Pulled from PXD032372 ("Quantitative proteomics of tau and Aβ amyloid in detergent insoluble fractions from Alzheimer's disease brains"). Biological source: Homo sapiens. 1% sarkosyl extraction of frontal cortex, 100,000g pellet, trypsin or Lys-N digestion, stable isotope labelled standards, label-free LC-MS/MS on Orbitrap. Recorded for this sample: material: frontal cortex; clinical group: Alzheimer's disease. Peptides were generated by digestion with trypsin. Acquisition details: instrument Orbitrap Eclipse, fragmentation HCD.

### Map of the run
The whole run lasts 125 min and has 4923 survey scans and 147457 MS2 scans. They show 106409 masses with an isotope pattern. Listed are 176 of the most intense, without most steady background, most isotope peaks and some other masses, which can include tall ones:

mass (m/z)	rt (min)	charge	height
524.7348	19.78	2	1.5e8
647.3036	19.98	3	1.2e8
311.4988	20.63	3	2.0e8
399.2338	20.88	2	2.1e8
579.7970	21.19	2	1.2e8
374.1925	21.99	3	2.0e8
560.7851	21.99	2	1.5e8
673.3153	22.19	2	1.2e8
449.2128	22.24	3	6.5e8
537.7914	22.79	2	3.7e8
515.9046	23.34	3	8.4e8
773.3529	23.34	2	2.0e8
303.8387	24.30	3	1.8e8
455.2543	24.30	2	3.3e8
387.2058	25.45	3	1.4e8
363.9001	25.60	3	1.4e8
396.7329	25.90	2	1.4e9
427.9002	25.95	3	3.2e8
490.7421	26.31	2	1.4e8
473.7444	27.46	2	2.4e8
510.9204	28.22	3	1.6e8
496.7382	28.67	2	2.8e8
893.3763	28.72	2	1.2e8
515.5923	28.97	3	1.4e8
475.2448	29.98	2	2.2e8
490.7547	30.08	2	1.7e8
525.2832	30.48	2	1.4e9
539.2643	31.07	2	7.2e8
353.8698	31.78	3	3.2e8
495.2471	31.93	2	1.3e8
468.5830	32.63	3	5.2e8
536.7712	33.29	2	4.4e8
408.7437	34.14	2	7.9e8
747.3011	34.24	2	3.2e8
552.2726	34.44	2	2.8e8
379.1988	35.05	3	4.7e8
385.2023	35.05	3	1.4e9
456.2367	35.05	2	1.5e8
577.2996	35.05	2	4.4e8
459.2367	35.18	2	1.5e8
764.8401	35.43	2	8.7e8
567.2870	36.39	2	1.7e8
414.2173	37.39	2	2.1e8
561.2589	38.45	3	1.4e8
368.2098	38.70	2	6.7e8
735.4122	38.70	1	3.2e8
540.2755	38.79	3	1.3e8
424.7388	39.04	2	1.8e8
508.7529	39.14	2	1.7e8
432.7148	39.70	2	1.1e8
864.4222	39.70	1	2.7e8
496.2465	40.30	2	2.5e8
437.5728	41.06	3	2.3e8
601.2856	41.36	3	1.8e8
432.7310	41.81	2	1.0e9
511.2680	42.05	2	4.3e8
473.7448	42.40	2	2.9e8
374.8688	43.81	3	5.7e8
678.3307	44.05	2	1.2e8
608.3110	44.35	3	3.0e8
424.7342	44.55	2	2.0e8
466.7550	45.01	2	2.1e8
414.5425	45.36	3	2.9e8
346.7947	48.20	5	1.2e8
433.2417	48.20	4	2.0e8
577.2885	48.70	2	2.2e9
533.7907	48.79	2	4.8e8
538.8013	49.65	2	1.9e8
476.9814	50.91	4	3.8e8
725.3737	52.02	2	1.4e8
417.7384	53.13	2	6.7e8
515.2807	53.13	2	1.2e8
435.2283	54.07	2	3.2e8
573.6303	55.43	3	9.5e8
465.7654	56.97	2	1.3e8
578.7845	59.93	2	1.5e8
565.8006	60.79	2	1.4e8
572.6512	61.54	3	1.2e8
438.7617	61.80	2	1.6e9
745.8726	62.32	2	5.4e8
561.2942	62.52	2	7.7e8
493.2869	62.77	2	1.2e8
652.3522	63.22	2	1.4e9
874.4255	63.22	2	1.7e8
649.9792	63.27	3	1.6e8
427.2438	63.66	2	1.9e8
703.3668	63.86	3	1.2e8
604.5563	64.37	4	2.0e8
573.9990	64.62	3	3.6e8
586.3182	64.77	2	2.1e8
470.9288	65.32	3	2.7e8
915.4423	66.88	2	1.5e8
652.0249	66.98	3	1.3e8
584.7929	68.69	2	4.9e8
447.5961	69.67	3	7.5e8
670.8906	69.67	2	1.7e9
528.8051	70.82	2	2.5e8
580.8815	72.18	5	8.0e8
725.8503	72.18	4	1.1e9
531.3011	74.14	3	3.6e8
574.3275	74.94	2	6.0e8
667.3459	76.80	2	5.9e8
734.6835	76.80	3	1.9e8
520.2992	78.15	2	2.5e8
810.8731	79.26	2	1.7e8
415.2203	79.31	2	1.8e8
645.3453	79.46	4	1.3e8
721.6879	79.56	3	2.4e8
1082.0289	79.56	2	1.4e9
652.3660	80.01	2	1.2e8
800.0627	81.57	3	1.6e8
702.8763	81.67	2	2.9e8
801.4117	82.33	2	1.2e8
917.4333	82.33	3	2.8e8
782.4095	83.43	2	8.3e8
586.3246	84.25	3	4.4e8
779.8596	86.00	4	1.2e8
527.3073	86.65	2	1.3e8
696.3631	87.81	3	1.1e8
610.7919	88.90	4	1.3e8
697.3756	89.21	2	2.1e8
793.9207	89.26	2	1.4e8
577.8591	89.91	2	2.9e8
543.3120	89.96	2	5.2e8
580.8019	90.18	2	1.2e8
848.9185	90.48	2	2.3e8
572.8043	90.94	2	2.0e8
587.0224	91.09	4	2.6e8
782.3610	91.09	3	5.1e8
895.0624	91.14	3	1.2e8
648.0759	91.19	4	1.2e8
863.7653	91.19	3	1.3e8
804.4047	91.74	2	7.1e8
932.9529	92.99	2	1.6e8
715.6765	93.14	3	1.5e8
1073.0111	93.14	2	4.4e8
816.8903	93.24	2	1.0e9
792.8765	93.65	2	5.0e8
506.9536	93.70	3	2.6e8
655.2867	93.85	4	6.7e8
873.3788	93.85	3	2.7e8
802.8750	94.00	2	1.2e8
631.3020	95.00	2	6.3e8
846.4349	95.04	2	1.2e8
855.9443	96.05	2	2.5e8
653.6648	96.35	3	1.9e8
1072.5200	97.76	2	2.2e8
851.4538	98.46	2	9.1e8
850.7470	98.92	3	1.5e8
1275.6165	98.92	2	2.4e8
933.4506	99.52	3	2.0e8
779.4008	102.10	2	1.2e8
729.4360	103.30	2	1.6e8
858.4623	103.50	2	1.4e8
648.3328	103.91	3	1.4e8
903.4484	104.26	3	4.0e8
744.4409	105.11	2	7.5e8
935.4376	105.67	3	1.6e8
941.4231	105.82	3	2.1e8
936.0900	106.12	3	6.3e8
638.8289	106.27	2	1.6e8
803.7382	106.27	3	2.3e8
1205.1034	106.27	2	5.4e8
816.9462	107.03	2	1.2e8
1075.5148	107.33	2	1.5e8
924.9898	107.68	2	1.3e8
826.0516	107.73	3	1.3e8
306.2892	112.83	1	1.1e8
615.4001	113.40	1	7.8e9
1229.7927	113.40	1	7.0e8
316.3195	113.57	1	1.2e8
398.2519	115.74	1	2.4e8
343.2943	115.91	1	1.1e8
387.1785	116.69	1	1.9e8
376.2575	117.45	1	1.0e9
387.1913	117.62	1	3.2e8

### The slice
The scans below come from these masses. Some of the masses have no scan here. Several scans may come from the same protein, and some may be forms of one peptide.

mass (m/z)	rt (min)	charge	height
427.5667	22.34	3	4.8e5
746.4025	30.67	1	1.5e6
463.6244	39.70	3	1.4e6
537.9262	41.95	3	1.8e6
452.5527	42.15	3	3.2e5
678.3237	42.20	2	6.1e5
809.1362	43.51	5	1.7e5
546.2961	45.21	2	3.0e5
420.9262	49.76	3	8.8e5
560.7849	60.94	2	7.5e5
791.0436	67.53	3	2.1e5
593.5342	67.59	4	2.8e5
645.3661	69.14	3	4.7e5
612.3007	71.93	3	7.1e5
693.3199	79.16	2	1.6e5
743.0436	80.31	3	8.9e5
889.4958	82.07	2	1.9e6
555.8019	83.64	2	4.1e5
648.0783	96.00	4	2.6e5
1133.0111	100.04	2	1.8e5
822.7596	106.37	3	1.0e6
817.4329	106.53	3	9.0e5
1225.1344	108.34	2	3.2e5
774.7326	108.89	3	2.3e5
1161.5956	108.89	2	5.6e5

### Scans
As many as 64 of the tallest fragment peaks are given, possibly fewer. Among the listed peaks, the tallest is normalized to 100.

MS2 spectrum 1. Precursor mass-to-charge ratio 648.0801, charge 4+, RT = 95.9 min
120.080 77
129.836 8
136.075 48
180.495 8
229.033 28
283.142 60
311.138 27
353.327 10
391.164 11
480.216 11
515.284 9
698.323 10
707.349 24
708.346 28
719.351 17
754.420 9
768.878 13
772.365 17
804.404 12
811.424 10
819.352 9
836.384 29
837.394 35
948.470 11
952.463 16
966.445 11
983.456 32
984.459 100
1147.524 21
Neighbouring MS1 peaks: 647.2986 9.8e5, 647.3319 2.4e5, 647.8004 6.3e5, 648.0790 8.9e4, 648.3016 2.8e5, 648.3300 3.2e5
Fragment assignments: 698.323 = y5+, 811.424 = y6+, 948.470 = y7+, 719.351 = y12++, 768.878 = y13++, 804.404 = y14++, 515.284 = b5+, 772.365 = b7+, 120.080 = Imm-F, 136.075 = Imm-Y
Sequence: KSGEIPC[+57.0215]PLAVEAFAAHLSYIC[+57.0215]R (prob. 90%)
Source protein: PiggyBac transposable element-derived protein 5 (PGBD5, Q8N414)

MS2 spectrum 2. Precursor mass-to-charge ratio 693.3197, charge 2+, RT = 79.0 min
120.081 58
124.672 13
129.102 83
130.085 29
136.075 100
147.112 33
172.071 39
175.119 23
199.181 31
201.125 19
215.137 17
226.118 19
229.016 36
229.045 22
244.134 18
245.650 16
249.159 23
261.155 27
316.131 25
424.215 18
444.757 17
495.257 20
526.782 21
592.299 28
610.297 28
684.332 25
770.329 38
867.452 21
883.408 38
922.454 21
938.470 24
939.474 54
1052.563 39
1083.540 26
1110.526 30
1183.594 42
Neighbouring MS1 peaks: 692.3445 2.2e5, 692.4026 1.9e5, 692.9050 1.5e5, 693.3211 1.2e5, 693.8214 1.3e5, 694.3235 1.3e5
Fragment assignments: 147.112 = y1+, 261.155 = y2+, 424.215 = y3+, 610.297 = y4+, 770.329 = y5+, 883.408 = y6+, 1083.540 = y8+, 172.071 = b2+, 129.102 = y1-H2O+, 130.085 = y1-NH3+, 136.075 = Imm-Y
Sequence: GNMSLIC[+57.0215]WYNK (prob. 99%)
Source protein: PiggyBac transposable element-derived protein 5 (PGBD5, Q8N414)

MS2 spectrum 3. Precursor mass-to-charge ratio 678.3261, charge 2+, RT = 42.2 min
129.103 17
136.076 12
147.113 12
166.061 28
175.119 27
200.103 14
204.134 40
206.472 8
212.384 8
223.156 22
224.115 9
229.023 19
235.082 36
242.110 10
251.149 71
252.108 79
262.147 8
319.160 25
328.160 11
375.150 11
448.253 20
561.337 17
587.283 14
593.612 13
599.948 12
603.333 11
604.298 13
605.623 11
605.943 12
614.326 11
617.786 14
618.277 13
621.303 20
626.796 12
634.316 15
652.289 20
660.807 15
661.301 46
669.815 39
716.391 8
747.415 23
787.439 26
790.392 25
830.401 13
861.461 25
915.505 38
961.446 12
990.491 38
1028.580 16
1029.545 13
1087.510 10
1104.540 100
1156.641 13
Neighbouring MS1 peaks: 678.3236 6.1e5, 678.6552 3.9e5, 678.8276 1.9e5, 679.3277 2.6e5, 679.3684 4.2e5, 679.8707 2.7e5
Fragment assignments: 175.119 = y1+, 262.147 = y2+, 448.253 = y4+, 561.337 = y5+, 747.415 = y6+, 861.461 = y7+, 990.491 = y8+, 1104.540 = y9+, 621.303 = y10++, 252.108 = b2+, 1087.510 = y9-NH3+, 235.082 = b2-NH3+, 224.115 = a2+, 669.815 = precursor-NH3++
Sequence: NHNENWLSVSR (prob. 99%)
Source protein: Rho GTPase-activating protein 35 (ARHGAP35, Q9NRY4)

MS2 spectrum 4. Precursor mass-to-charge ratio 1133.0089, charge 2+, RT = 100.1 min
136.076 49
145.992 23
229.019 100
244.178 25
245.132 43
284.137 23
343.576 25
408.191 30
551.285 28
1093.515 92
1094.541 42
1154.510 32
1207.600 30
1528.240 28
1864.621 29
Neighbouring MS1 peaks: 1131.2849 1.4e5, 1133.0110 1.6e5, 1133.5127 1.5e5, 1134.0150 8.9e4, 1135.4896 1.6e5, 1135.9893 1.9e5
Fragment assignments: 551.285 = y4+, 1093.515 = y9+, 245.132 = b2+, 408.191 = b3+, 1154.510 = b9-H2O+, 136.076 = Imm-Y
Sequence: LMYFC[+57.0215]TDQLGLEQDFEQK (prob. 60%); alternatively another sequence or form (prob. 40%)
Source protein: Rho GTPase-activating protein 35 (ARHGAP35, Q9NRY4), if the peptide is right

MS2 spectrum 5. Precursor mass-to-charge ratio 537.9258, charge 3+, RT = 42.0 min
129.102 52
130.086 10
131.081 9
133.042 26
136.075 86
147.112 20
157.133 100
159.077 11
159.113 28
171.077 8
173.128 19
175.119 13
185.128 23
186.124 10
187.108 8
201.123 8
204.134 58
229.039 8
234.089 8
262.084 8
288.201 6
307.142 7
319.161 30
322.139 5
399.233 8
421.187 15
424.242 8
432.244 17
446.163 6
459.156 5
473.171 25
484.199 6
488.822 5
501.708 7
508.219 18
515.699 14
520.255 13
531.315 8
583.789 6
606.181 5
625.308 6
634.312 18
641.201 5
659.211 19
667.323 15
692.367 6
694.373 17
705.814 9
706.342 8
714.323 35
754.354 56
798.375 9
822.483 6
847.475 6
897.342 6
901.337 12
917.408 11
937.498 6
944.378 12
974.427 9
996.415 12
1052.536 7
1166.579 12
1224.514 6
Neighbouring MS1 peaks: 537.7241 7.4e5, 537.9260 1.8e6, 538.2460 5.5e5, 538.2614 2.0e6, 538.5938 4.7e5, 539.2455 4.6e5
Fragment assignments: 147.112 = y1+, 204.134 = y2+, 319.161 = y3+, 432.244 = y4+, 531.315 = y5+, 694.373 = y6+, 822.483 = y7+, 937.498 = y8+, 1052.536 = y9+, 1166.579 = y10+, 583.789 = y10++, 634.312 = y11++, 714.323 = y12++, 185.128 = b2+, 129.102 = y1-H2O+, 130.086 = y1-NH3+, 186.124 = y2-H2O+, 187.108 = y2-NH3+, 625.308 = y11-H2O++, 705.814 = y12-NH3++, 157.133 = a2+, 234.089 = int(C[+57.0215]T-CO), 262.084 = int(C[+57.0215]T), 133.042 = Imm-C(cam), 136.075 = Imm-Y
Sequence: ALC[+57.0215]TNDDKYVIDGK (prob. 99%)
Source protein: Rho GTPase-activating protein 35 (ARHGAP35, Q9NRY4)
Likely co-fragmented peptide: TGYSFVNC[+57.0215]K (2+), giving 159.077 = b2+, 307.142 = y2+, 322.139 = b3+, 421.187 = y3+, 520.255 = y4+, 667.323 = y5+, 754.354 = y6+

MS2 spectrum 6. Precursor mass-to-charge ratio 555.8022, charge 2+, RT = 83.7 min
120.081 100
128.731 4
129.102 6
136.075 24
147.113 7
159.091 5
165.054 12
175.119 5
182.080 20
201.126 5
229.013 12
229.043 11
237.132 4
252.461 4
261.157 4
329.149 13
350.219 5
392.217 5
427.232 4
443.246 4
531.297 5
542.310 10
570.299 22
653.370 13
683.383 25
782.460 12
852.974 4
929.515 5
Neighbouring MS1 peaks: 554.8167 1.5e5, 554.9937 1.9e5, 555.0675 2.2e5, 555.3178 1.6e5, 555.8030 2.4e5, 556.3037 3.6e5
Fragment assignments: 182.080 = y1+, 329.149 = y2+, 350.219 = b3+, 570.299 = b5+, 683.383 = b6+, 782.460 = b7+, 929.515 = b8+, 542.310 = a5+, 237.132 = int(VH), 120.081 = Imm-F, 136.075 = Imm-Y
Sequence: LVHGYIVFY (prob. 99%)
Source protein: Rho GTPase-activating protein 35 (ARHGAP35, Q9NRY4)

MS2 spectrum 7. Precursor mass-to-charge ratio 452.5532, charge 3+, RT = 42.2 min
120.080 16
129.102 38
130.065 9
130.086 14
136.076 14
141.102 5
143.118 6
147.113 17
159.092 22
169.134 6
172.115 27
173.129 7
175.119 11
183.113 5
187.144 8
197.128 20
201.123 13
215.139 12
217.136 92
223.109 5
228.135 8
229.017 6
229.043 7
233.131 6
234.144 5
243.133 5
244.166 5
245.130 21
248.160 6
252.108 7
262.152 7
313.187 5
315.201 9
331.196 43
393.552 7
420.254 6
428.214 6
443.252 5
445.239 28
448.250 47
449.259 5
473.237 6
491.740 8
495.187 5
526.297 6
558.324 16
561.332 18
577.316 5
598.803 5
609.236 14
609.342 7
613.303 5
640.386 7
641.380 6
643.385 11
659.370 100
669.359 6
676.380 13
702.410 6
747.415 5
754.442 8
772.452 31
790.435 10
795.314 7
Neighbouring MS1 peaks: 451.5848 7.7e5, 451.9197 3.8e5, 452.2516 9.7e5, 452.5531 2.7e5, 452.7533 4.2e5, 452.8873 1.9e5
Same neutral mass as scan 3, at another charge and at about the same time. Recurring here: scan 3's b2+, y1+, y2+, y4+, y5+ and y6+.
Fragment assignments: 175.119 = y1+, 262.152 = y2+, 448.250 = y4+, 561.332 = y5+, 747.415 = y6+, 252.108 = b2+, 495.187 = b4+, 609.236 = b5+, 795.314 = b6+, 159.092 = Imm-W
Sequence: NHNENWLSVSR (prob. 99%)
Source protein: Rho GTPase-activating protein 35 (ARHGAP35, Q9NRY4)
Likely co-fragmented peptide: MLTINPSK (2+), giving 147.113 = y1+, 234.144 = y2+, 245.130 = b2+, 331.196 = y3+, 445.239 = y4+, 558.324 = y5+, 659.370 = y6+, 772.452 = y7+

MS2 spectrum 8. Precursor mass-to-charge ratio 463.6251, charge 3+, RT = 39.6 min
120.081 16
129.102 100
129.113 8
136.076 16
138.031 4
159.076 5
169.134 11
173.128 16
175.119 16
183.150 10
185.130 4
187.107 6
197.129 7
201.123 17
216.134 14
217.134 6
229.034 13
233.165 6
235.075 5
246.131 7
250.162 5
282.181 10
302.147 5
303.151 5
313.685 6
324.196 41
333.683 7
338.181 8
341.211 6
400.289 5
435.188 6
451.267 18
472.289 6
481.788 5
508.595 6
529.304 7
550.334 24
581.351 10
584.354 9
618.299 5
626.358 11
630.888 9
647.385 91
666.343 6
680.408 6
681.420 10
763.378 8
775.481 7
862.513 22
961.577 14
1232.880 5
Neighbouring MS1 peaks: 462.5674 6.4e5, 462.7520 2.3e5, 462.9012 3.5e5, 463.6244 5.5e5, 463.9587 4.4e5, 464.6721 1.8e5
Fragment assignments: 175.119 = y1+, 338.181 = y2+, 451.267 = y3+, 550.334 = y4+, 647.385 = y5+, 324.196 = y5++, 775.481 = y6+, 862.513 = y7+, 961.577 = y8+, 581.351 = y10++, 630.888 = y11++, 472.289 = y8-H2O++, 169.134 = int(PV-CO), 173.128 = int(SI-CO), 187.107 = int(VS), 197.129 = int(PV), 201.123 = int(SI), 216.134 = int(SK), 129.113 = Imm-R, 136.076 = Imm-Y
Sequence: KVSIVSKPVLYR (prob. 99%)
Source protein: Rho GTPase-activating protein 35 (ARHGAP35, Q9NRY4)

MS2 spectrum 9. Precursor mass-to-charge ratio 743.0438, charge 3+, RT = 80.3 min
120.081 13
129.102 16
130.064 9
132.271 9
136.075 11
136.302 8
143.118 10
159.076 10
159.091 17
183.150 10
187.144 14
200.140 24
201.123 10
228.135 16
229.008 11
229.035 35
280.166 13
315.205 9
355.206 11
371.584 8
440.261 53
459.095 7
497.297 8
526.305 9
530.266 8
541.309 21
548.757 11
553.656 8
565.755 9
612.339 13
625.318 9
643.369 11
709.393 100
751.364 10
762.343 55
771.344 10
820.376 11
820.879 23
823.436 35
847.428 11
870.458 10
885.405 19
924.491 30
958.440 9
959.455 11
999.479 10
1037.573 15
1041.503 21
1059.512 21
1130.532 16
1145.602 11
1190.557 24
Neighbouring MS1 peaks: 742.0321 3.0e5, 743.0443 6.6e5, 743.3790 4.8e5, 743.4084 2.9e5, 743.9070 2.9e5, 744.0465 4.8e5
Fragment assignments: 440.261 = y4+, 541.309 = y5+, 612.339 = y6+, 709.393 = y7+, 355.206 = y7++, 823.436 = y8+, 924.491 = y9+, 1037.573 = y10+, 762.343 = b7+, 1059.512 = b10+, 530.266 = b10++, 1190.557 = b11+, 1041.503 = b10-H2O+, 751.364 = b14-NH3++, 159.076 = int(TG), 201.123 = int(LS)
Sequence: KSDC[+57.0215]TGLPLSMLTNPATPPAR (prob. 90%)
Source protein: PiggyBac transposable element-derived protein 5 (PGBD5, Q8N414)

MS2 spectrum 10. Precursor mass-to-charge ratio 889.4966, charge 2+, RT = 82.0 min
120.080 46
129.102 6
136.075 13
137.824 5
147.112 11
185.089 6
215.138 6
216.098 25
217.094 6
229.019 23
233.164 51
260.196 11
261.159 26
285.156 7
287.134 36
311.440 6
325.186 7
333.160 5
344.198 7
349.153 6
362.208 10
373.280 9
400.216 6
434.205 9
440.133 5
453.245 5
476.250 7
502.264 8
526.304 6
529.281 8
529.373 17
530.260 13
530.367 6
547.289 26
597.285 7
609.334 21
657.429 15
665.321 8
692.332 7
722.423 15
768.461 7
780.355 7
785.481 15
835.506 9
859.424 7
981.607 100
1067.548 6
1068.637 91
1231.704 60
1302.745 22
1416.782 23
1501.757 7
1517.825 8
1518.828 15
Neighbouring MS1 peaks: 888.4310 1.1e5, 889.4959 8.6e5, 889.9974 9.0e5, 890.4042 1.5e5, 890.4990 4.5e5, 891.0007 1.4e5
Fragment assignments: 147.112 = y1+, 260.196 = y2+, 373.280 = y3+, 529.373 = y5+, 657.429 = y6+, 785.481 = y7+, 981.607 = y9+, 1068.637 = y10+, 1231.704 = y11+, 1302.745 = y12+, 1416.782 = y13+, 1517.825 = y14+, 261.159 = b2+, 362.208 = b3+, 476.250 = b4+, 547.289 = b5+, 129.102 = y1-H2O+, 768.461 = y7-NH3+, 526.304 = y10-NH3++, 344.198 = b3-H2O+, 529.281 = b5-H2O+, 530.260 = b5-NH3+, 692.332 = b6-H2O+, 780.355 = b7-NH3+, 1501.757 = b14-NH3+, 233.164 = a2+, 215.138 = int(LT), 216.098 = int(TN), 285.156 = int(QGV), 287.134 = int(TNA), 325.186 = int(PVQ), 349.153 = int(NAY), 400.216 = int(LTNA), 453.245 = int(PVQQ), 609.334 = int(PVQQGV), 120.080 = Imm-F, 136.075 = Imm-Y
Sequence: FLTNAYSPVQQGVIIK (prob. 99%)
Source protein: PiggyBac transposable element-derived protein 5 (PGBD5, Q8N414)

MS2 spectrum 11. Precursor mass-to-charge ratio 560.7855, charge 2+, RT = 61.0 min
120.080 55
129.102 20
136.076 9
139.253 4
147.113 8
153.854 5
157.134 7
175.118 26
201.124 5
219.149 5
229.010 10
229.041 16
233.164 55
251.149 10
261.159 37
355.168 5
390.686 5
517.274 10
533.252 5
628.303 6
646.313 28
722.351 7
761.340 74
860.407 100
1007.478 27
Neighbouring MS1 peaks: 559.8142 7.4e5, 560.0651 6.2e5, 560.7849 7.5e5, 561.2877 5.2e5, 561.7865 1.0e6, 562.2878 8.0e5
Fragment assignments: 175.118 = y1+, 517.274 = y4+, 646.313 = y5+, 761.340 = y6+, 860.407 = y7+, 1007.478 = y8+, 261.159 = b2+, 628.303 = y5-H2O+, 233.164 = a2+, 120.080 = Imm-F
Sequence: LFVDENLDR (prob. 99%)
Source protein: Nucleolar protein 4 (NOL4, O94818) (or a close relative)

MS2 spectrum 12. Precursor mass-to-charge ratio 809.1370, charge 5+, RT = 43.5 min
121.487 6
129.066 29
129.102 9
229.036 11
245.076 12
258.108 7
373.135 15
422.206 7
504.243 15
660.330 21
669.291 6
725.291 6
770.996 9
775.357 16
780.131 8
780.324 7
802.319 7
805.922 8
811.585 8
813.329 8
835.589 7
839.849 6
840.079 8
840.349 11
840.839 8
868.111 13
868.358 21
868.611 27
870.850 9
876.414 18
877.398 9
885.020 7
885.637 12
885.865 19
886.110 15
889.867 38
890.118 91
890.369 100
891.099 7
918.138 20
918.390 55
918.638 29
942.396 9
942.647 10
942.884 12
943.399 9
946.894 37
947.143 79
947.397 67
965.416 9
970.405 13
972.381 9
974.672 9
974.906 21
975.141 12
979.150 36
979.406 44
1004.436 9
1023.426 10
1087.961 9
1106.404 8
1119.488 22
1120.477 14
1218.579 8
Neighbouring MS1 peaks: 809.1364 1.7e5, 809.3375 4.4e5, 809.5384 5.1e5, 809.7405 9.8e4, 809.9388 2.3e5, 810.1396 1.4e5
Fragment assignments: 504.243 = y4+, 660.330 = y6+, 775.357 = y7+, 1119.488 = y10+, 965.416 = y17++, 770.996 = y20+++, 129.066 = b2+, 258.108 = b3+, 373.135 = b4+
Sequence: GAEDLSLNRGDEDEDDHEDHDDSEKVNETDGVEAER (prob. 90%)
Source protein: Nucleolar protein 4 (NOL4, O94818)

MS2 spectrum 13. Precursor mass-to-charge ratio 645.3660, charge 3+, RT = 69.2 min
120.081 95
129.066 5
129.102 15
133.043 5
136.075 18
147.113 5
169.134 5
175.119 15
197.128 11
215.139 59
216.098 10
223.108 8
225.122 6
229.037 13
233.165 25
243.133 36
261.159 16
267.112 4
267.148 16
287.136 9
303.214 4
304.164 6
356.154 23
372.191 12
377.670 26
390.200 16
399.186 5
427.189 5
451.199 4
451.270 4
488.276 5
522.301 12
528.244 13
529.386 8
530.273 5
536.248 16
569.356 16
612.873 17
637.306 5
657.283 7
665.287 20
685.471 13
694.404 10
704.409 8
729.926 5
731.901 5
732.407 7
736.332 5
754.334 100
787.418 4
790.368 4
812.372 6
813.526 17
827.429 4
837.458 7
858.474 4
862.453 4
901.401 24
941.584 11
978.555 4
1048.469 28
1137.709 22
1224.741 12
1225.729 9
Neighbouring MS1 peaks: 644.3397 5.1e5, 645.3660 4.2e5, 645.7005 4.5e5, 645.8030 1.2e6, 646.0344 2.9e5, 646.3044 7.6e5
Compared with scan 10, the neutral mass is about 156.10 Da heavier. Shared peaks include scan 10's b2+. Shifted by that mass: that scan's y1+ to 303.214 (y2+ here), y3+ to 529.386 (y4+ here), y5+ to 685.471 (y6+ here), y6+ to 813.526 (y7+ here), y7+ to 941.584 (y8+ here).
Fragment assignments: 175.119 = y1+, 303.214 = y2+, 529.386 = y4+, 685.471 = y6+, 813.526 = y7+, 941.584 = y8+, 1137.709 = y10+, 569.356 = y10++, 1224.741 = y11+, 612.873 = y11++, 694.404 = y12++, 729.926 = y13++, 837.458 = y15++, 261.159 = b2+, 233.165 = a2+, 287.136 = int(TNA), 120.081 = Imm-F, 136.075 = Imm-Y
Sequence: FLTNAYSPVQQGVIIKR (prob. 99%)
Source protein: PiggyBac transposable element-derived protein 5 (PGBD5, Q8N414)
Likely co-fragmented peptide: EIFFPETAHEA (2+), giving 243.133 = b2+, 356.154 = y3+, 390.200 = b3+, 528.244 = y5+, 657.283 = y6+, 754.334 = y7+, 901.401 = y8+, 1048.469 = y9+

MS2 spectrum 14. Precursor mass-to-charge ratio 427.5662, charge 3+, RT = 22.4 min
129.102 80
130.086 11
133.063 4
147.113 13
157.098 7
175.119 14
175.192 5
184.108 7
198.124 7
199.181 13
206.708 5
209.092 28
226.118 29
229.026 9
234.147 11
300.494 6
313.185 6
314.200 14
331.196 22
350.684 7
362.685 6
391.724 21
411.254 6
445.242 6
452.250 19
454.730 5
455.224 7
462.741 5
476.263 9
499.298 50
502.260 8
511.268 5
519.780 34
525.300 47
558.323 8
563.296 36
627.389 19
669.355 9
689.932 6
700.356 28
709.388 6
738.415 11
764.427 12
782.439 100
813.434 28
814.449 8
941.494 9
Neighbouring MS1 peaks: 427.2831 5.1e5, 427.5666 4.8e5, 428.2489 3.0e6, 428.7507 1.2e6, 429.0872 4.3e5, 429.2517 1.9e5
Fragment assignments: 175.119 = y1+, 476.263 = y4+, 563.296 = y5+, 700.356 = y6+, 350.684 = y6++, 813.434 = y7+, 941.494 = y8+, 519.780 = y9++, 462.741 = y8-NH3++, 511.268 = y9-NH3++, 226.118 = b2-NH3+
Sequence: NKPQLHSMVAR (prob. 99%)
Source protein: PiggyBac transposable element-derived protein 5 (PGBD5, Q8N414)

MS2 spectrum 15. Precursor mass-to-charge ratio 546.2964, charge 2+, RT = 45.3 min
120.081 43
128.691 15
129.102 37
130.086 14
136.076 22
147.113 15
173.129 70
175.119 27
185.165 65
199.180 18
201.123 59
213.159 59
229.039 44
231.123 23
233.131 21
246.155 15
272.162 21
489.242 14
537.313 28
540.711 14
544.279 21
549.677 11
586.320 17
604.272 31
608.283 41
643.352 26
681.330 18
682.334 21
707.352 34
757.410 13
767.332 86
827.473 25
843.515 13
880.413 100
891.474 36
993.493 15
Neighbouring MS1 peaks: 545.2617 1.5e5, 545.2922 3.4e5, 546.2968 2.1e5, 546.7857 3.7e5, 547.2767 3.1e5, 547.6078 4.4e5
Fragment assignments: 175.119 = y1+, 246.155 = y2+, 608.283 = y5+, 707.352 = y6+, 891.474 = y8+, 201.123 = b2+, 272.162 = b3+, 643.352 = y6-CH4SO+, 827.473 = y8-CH4SO+, 173.129 = a2+
Sequence: SLALVM[+15.9949]SQAR (prob. 99%)
Source protein: PiggyBac transposable element-derived protein 5 (PGBD5, Q8N414)

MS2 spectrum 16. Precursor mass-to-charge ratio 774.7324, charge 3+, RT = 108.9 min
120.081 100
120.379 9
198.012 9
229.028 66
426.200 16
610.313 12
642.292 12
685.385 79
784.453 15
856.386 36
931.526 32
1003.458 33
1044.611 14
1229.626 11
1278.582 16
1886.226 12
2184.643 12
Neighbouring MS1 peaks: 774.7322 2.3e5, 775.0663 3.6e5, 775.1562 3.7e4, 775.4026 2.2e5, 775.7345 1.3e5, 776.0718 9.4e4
Fragment assignments: 685.385 = y6+, 784.453 = y7+, 931.526 = y8+, 1044.611 = y9+, 642.292 = b7+, 856.386 = b9+, 1003.458 = b10+, 1278.582 = b12+, 426.200 = int(VPDN), 120.081 = Imm-F
Sequence: MPPSASAVDFFQLFVPDNVLK (prob. 90%)
Source protein: PiggyBac transposable element-derived protein 5 (PGBD5, Q8N414)

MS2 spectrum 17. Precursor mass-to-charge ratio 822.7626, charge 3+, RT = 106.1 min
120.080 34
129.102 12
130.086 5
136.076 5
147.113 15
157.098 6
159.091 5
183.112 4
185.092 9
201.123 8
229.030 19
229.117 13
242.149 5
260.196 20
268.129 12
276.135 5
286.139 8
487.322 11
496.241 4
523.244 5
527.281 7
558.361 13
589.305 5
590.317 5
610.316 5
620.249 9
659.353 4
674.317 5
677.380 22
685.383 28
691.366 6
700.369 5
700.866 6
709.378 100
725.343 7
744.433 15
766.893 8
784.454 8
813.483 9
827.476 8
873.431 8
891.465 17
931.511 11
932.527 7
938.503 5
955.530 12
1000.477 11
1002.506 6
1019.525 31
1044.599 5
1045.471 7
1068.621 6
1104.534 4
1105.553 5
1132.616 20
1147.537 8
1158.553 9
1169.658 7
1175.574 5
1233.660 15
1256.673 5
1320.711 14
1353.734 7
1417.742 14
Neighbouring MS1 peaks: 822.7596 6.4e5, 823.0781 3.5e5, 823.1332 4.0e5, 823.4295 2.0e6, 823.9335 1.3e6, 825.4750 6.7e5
Against scan 16, this peptide measures about 144.09 Da heavier. The peaks in common include scan 16's y6+, y7+, y8+ and y9+. Moved by the same mass: scan 16's b9+ to 1000.477 (b10+ here), b10+ to 1147.537 (b11+ here).
Fragment assignments: 147.113 = y1+, 260.196 = y2+, 685.383 = y6+, 784.454 = y7+, 931.511 = y8+, 1044.599 = y9+, 276.135 = b2+, 1000.477 = b10+, 1147.537 = b11+, 891.465 = b16++, 129.102 = y1-H2O+, 130.086 = y1-NH3+, 286.139 = int(AVD), 120.080 = Imm-F
Sequence: KM[+15.9949]PPSASAVDFFQLFVPDNVLK (prob. 90%)
Source protein: PiggyBac transposable element-derived protein 5 (PGBD5, Q8N414)
Likely co-fragmented peptide: IDPSTLQM[+15.9949]WANILK (2+), giving 229.117 = b2+, 487.322 = y4+, 558.361 = y5+, 744.433 = y6+, 1019.525 = y8+, 1132.616 = y9+, 1233.660 = y10+, 1417.742 = y12+

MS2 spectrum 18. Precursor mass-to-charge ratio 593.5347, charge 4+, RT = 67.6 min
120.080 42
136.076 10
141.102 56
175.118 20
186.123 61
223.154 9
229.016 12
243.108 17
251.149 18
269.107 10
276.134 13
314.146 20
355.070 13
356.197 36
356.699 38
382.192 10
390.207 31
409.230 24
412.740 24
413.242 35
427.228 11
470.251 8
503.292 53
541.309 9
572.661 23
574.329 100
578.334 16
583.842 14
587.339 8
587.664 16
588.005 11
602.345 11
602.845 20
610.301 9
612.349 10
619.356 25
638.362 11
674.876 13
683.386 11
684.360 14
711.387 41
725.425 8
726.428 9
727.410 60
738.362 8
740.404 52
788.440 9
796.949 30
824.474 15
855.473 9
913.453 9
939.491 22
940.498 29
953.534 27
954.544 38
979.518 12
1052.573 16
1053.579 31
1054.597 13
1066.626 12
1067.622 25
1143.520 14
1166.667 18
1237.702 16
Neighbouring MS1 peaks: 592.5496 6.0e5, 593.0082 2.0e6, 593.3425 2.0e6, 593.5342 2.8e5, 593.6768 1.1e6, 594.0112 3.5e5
Fragment assignments: 175.118 = y1+, 409.230 = y3+, 684.360 = y5+, 913.453 = y7+, 1143.520 = y9+, 269.107 = b2+, 382.192 = b3+, 610.301 = b5+, 738.362 = b6+, 120.080 = Imm-F
Sequence: MHIVEQTEFIDDQTFQPHR (prob. 90%)
Source protein: Rho GTPase-activating protein 35 (ARHGAP35, Q9NRY4)

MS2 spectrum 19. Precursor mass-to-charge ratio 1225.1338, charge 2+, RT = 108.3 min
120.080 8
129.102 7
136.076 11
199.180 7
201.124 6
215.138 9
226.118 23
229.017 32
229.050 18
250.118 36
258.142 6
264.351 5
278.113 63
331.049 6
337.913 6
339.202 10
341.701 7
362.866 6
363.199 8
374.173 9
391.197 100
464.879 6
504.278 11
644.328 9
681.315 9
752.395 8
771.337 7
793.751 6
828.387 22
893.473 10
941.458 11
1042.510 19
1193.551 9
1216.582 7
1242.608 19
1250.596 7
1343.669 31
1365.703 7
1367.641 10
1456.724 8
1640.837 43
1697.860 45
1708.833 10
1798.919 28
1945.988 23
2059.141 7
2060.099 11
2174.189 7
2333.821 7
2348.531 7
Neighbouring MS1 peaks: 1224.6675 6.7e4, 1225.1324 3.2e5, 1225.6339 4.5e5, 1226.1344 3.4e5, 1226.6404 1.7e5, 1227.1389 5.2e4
Fragment assignments: 681.315 = y5+, 828.387 = y6+, 941.458 = y7+, 1042.510 = y8+, 1242.608 = y10+, 1343.669 = y11+, 1640.837 = y14+, 1697.860 = y15+, 1798.919 = y16+, 1945.988 = y17+, 278.113 = b2+, 391.197 = b3+, 504.278 = b4+, 752.395 = b6+, 129.102 = y1-H2O+, 258.142 = y2-H2O+, 374.173 = b3-NH3+, 250.118 = a2+, 363.199 = a3+, 201.124 = int(SI), 215.138 = int(IT), 120.080 = Imm-F, 136.076 = Imm-Y
Sequence: NYIIFTGPSITSLTLFEEFEK (prob. 99%)
Source protein: PiggyBac transposable element-derived protein 5 (PGBD5, Q8N414)

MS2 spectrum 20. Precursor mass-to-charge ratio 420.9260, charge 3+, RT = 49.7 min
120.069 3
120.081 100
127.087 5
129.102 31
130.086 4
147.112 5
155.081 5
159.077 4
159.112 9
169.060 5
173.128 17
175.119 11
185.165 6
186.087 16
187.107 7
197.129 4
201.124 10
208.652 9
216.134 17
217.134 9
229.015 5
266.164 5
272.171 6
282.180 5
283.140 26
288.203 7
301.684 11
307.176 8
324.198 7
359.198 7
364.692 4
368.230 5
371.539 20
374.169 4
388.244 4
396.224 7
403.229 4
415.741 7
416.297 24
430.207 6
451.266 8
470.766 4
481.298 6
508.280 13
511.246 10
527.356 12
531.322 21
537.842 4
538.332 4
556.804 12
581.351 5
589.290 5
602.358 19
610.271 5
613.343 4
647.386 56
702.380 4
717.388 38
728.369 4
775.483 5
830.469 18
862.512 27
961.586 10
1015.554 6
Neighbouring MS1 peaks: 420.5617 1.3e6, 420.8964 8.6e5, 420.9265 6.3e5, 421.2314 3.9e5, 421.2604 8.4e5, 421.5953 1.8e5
Against scan 8, this peptide measures about 128.10 Da lighter. Recurring here: scan 8's y1+, y3+, y5+, y5++, y6+, y7+, y8+ and y10++.
Fragment assignments: 175.119 = y1+, 451.266 = y3+, 647.386 = y5+, 324.198 = y5++, 775.483 = y6+, 388.244 = y6++, 862.512 = y7+, 961.586 = y8+, 481.298 = y8++, 537.842 = y9++, 581.351 = y10++, 187.107 = b2+, 282.180 = b3-H2O+, 159.112 = a2+
Sequence: VSIVSKPVLYR (prob. 99%)
Source protein: Rho GTPase-activating protein 35 (ARHGAP35, Q9NRY4)

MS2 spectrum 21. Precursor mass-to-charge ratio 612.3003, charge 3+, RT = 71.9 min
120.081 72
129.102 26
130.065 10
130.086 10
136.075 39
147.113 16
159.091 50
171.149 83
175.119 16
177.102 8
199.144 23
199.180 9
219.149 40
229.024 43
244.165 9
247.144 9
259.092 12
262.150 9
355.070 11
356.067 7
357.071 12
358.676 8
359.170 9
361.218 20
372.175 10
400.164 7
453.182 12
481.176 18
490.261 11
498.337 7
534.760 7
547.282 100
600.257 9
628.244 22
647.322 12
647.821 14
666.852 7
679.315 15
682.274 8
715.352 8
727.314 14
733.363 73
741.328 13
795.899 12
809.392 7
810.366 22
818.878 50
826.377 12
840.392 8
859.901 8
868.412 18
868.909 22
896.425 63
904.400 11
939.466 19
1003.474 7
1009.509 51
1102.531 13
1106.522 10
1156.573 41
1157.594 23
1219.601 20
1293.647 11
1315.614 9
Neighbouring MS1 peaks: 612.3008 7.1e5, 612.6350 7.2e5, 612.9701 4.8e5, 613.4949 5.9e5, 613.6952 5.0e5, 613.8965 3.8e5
Fragment assignments: 175.119 = y1+, 262.150 = y2+, 361.218 = y3+, 490.261 = y4+, 547.282 = y5+, 733.363 = y6+, 896.425 = y7+, 1009.509 = y8+, 1156.573 = y9+, 1293.647 = y10+, 647.322 = y10++, 818.878 = y13++, 868.412 = y14++, 199.144 = b2+, 679.315 = b6+, 826.377 = b7+, 939.466 = b8+, 1102.531 = b9+, 715.352 = y6-H2O+, 810.366 = y13-NH3++, 859.901 = y14-NH3++, 171.149 = a2+, 400.164 = int(DHF), 481.176 = int(NNDH), 120.081 = Imm-F, 136.075 = Imm-Y, 159.091 = Imm-W, 647.821 = y10++ M+1, 868.909 = y14++ M+1
Sequence: VVNNDHFLYWGEVSR (prob. 99%)
Source protein: Rho GTPase-activating protein 35 (ARHGAP35, Q9NRY4)

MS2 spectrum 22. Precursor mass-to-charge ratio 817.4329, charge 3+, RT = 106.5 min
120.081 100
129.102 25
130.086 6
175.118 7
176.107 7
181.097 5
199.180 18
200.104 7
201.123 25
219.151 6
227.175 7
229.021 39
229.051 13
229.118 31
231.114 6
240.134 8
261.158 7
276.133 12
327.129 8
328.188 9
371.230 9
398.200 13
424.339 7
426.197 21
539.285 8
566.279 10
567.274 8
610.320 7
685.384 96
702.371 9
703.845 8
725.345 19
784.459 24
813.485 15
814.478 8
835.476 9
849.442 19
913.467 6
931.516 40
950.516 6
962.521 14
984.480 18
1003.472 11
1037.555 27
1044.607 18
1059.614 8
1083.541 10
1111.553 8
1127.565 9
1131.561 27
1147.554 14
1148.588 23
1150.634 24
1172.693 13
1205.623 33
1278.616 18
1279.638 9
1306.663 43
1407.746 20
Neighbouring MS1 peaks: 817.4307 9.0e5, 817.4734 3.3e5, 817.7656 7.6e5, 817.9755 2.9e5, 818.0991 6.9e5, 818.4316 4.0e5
Compared with scan 17, the neutral mass is about 15.99 Da lighter. Recurring here: that scan's y6+, y7+, y8+ and y9+. Moved by the same mass: scan 17's b10+ to 984.480, b11+ to 1131.561.
Fragment assignments: 685.384 = y6+, 784.459 = y7+, 931.516 = y8+, 1044.607 = y9+, 984.480 = b10+, 1131.561 = b11+, 566.279 = b11++, 1278.616 = b12+, 703.845 = b13++, 129.102 = y1-H2O+, 130.086 = y1-NH3+, 327.129 = int(PDN), 426.197 = int(VPDN), 539.285 = int(PDNVL), 120.081 = Imm-F
Sequence: KMPPSASAVDFFQLFVPDNVLK (prob. 90%)
Source protein: PiggyBac transposable element-derived protein 5 (PGBD5, Q8N414)

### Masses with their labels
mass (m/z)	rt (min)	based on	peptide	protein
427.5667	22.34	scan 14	NKPQLHSMVAR	PGBD5
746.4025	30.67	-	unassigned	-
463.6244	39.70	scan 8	KVSIVSKPVLYR	ARHGAP35
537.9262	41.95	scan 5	ALC[+57.0215]TNDDKYVIDGK	ARHGAP35
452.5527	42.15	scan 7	NHNENWLSVSR	ARHGAP35
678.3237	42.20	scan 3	NHNENWLSVSR	ARHGAP35
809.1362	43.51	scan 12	GAEDLSLNRGDEDEDDHEDHDDSEKVNETDGVEAER	NOL4
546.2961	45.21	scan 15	SLALVM[+15.9949]SQAR	PGBD5
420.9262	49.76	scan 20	VSIVSKPVLYR	ARHGAP35
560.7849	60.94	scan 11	LFVDENLDR	NOL4 (or a close relative)
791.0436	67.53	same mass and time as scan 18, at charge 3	MHIVEQTEFIDDQTFQPHR	ARHGAP35
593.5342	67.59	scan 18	MHIVEQTEFIDDQTFQPHR	ARHGAP35
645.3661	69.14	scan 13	FLTNAYSPVQQGVIIKR	PGBD5
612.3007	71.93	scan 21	VVNNDHFLYWGEVSR	ARHGAP35
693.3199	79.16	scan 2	GNMSLIC[+57.0215]WYNK	PGBD5
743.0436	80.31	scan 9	KSDC[+57.0215]TGLPLSMLTNPATPPAR	PGBD5
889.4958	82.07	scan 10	FLTNAYSPVQQGVIIK	PGBD5
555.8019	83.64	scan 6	LVHGYIVFY	ARHGAP35
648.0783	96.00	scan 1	KSGEIPC[+57.0215]PLAVEAFAAHLSYIC[+57.0215]R	PGBD5
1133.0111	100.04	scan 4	LMYFC[+57.0215]TDQLGLEQDFEQK (uncertain)	ARHGAP35, if the peptide is right
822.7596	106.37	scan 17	KM[+15.9949]PPSASAVDFFQLFVPDNVLK	PGBD5
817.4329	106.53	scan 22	KMPPSASAVDFFQLFVPDNVLK	PGBD5
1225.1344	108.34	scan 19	NYIIFTGPSITSLTLFEEFEK	PGBD5
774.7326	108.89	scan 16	MPPSASAVDFFQLFVPDNVLK	PGBD5
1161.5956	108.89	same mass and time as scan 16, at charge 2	MPPSASAVDFFQLFVPDNVLK	PGBD5

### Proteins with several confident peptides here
- Scans 1, 2, 9, 10, 13, 14, 15, 16, 17, 19 and 22: 10 peptides of PiggyBac transposable element-derived protein 5 (PGBD5, Q8N414). These scans cover residues 115-136, 198-207, 317-327, 337-357, 370-390, 399-409 and 414-453 of its 524 residues.
- Scans 3, 5, 6, 7, 8, 18, 20 and 21: 7 peptides of Rho GTPase-activating protein 35 (ARHGAP35, Q9NRY4). These scans cover residues 67-81, 91-109, 287-297, 618-631, 851-859 and 1148-1159 of its 1499 residues. Scan 4 may belong here too.
- Scans 11 and 12: 2 peptides of Nucleolar protein 4 (NOL4, O94818). These scans cover residues 372-407 and 417-425 of its 638 residues. 1 of the peptides could also come from a close relative.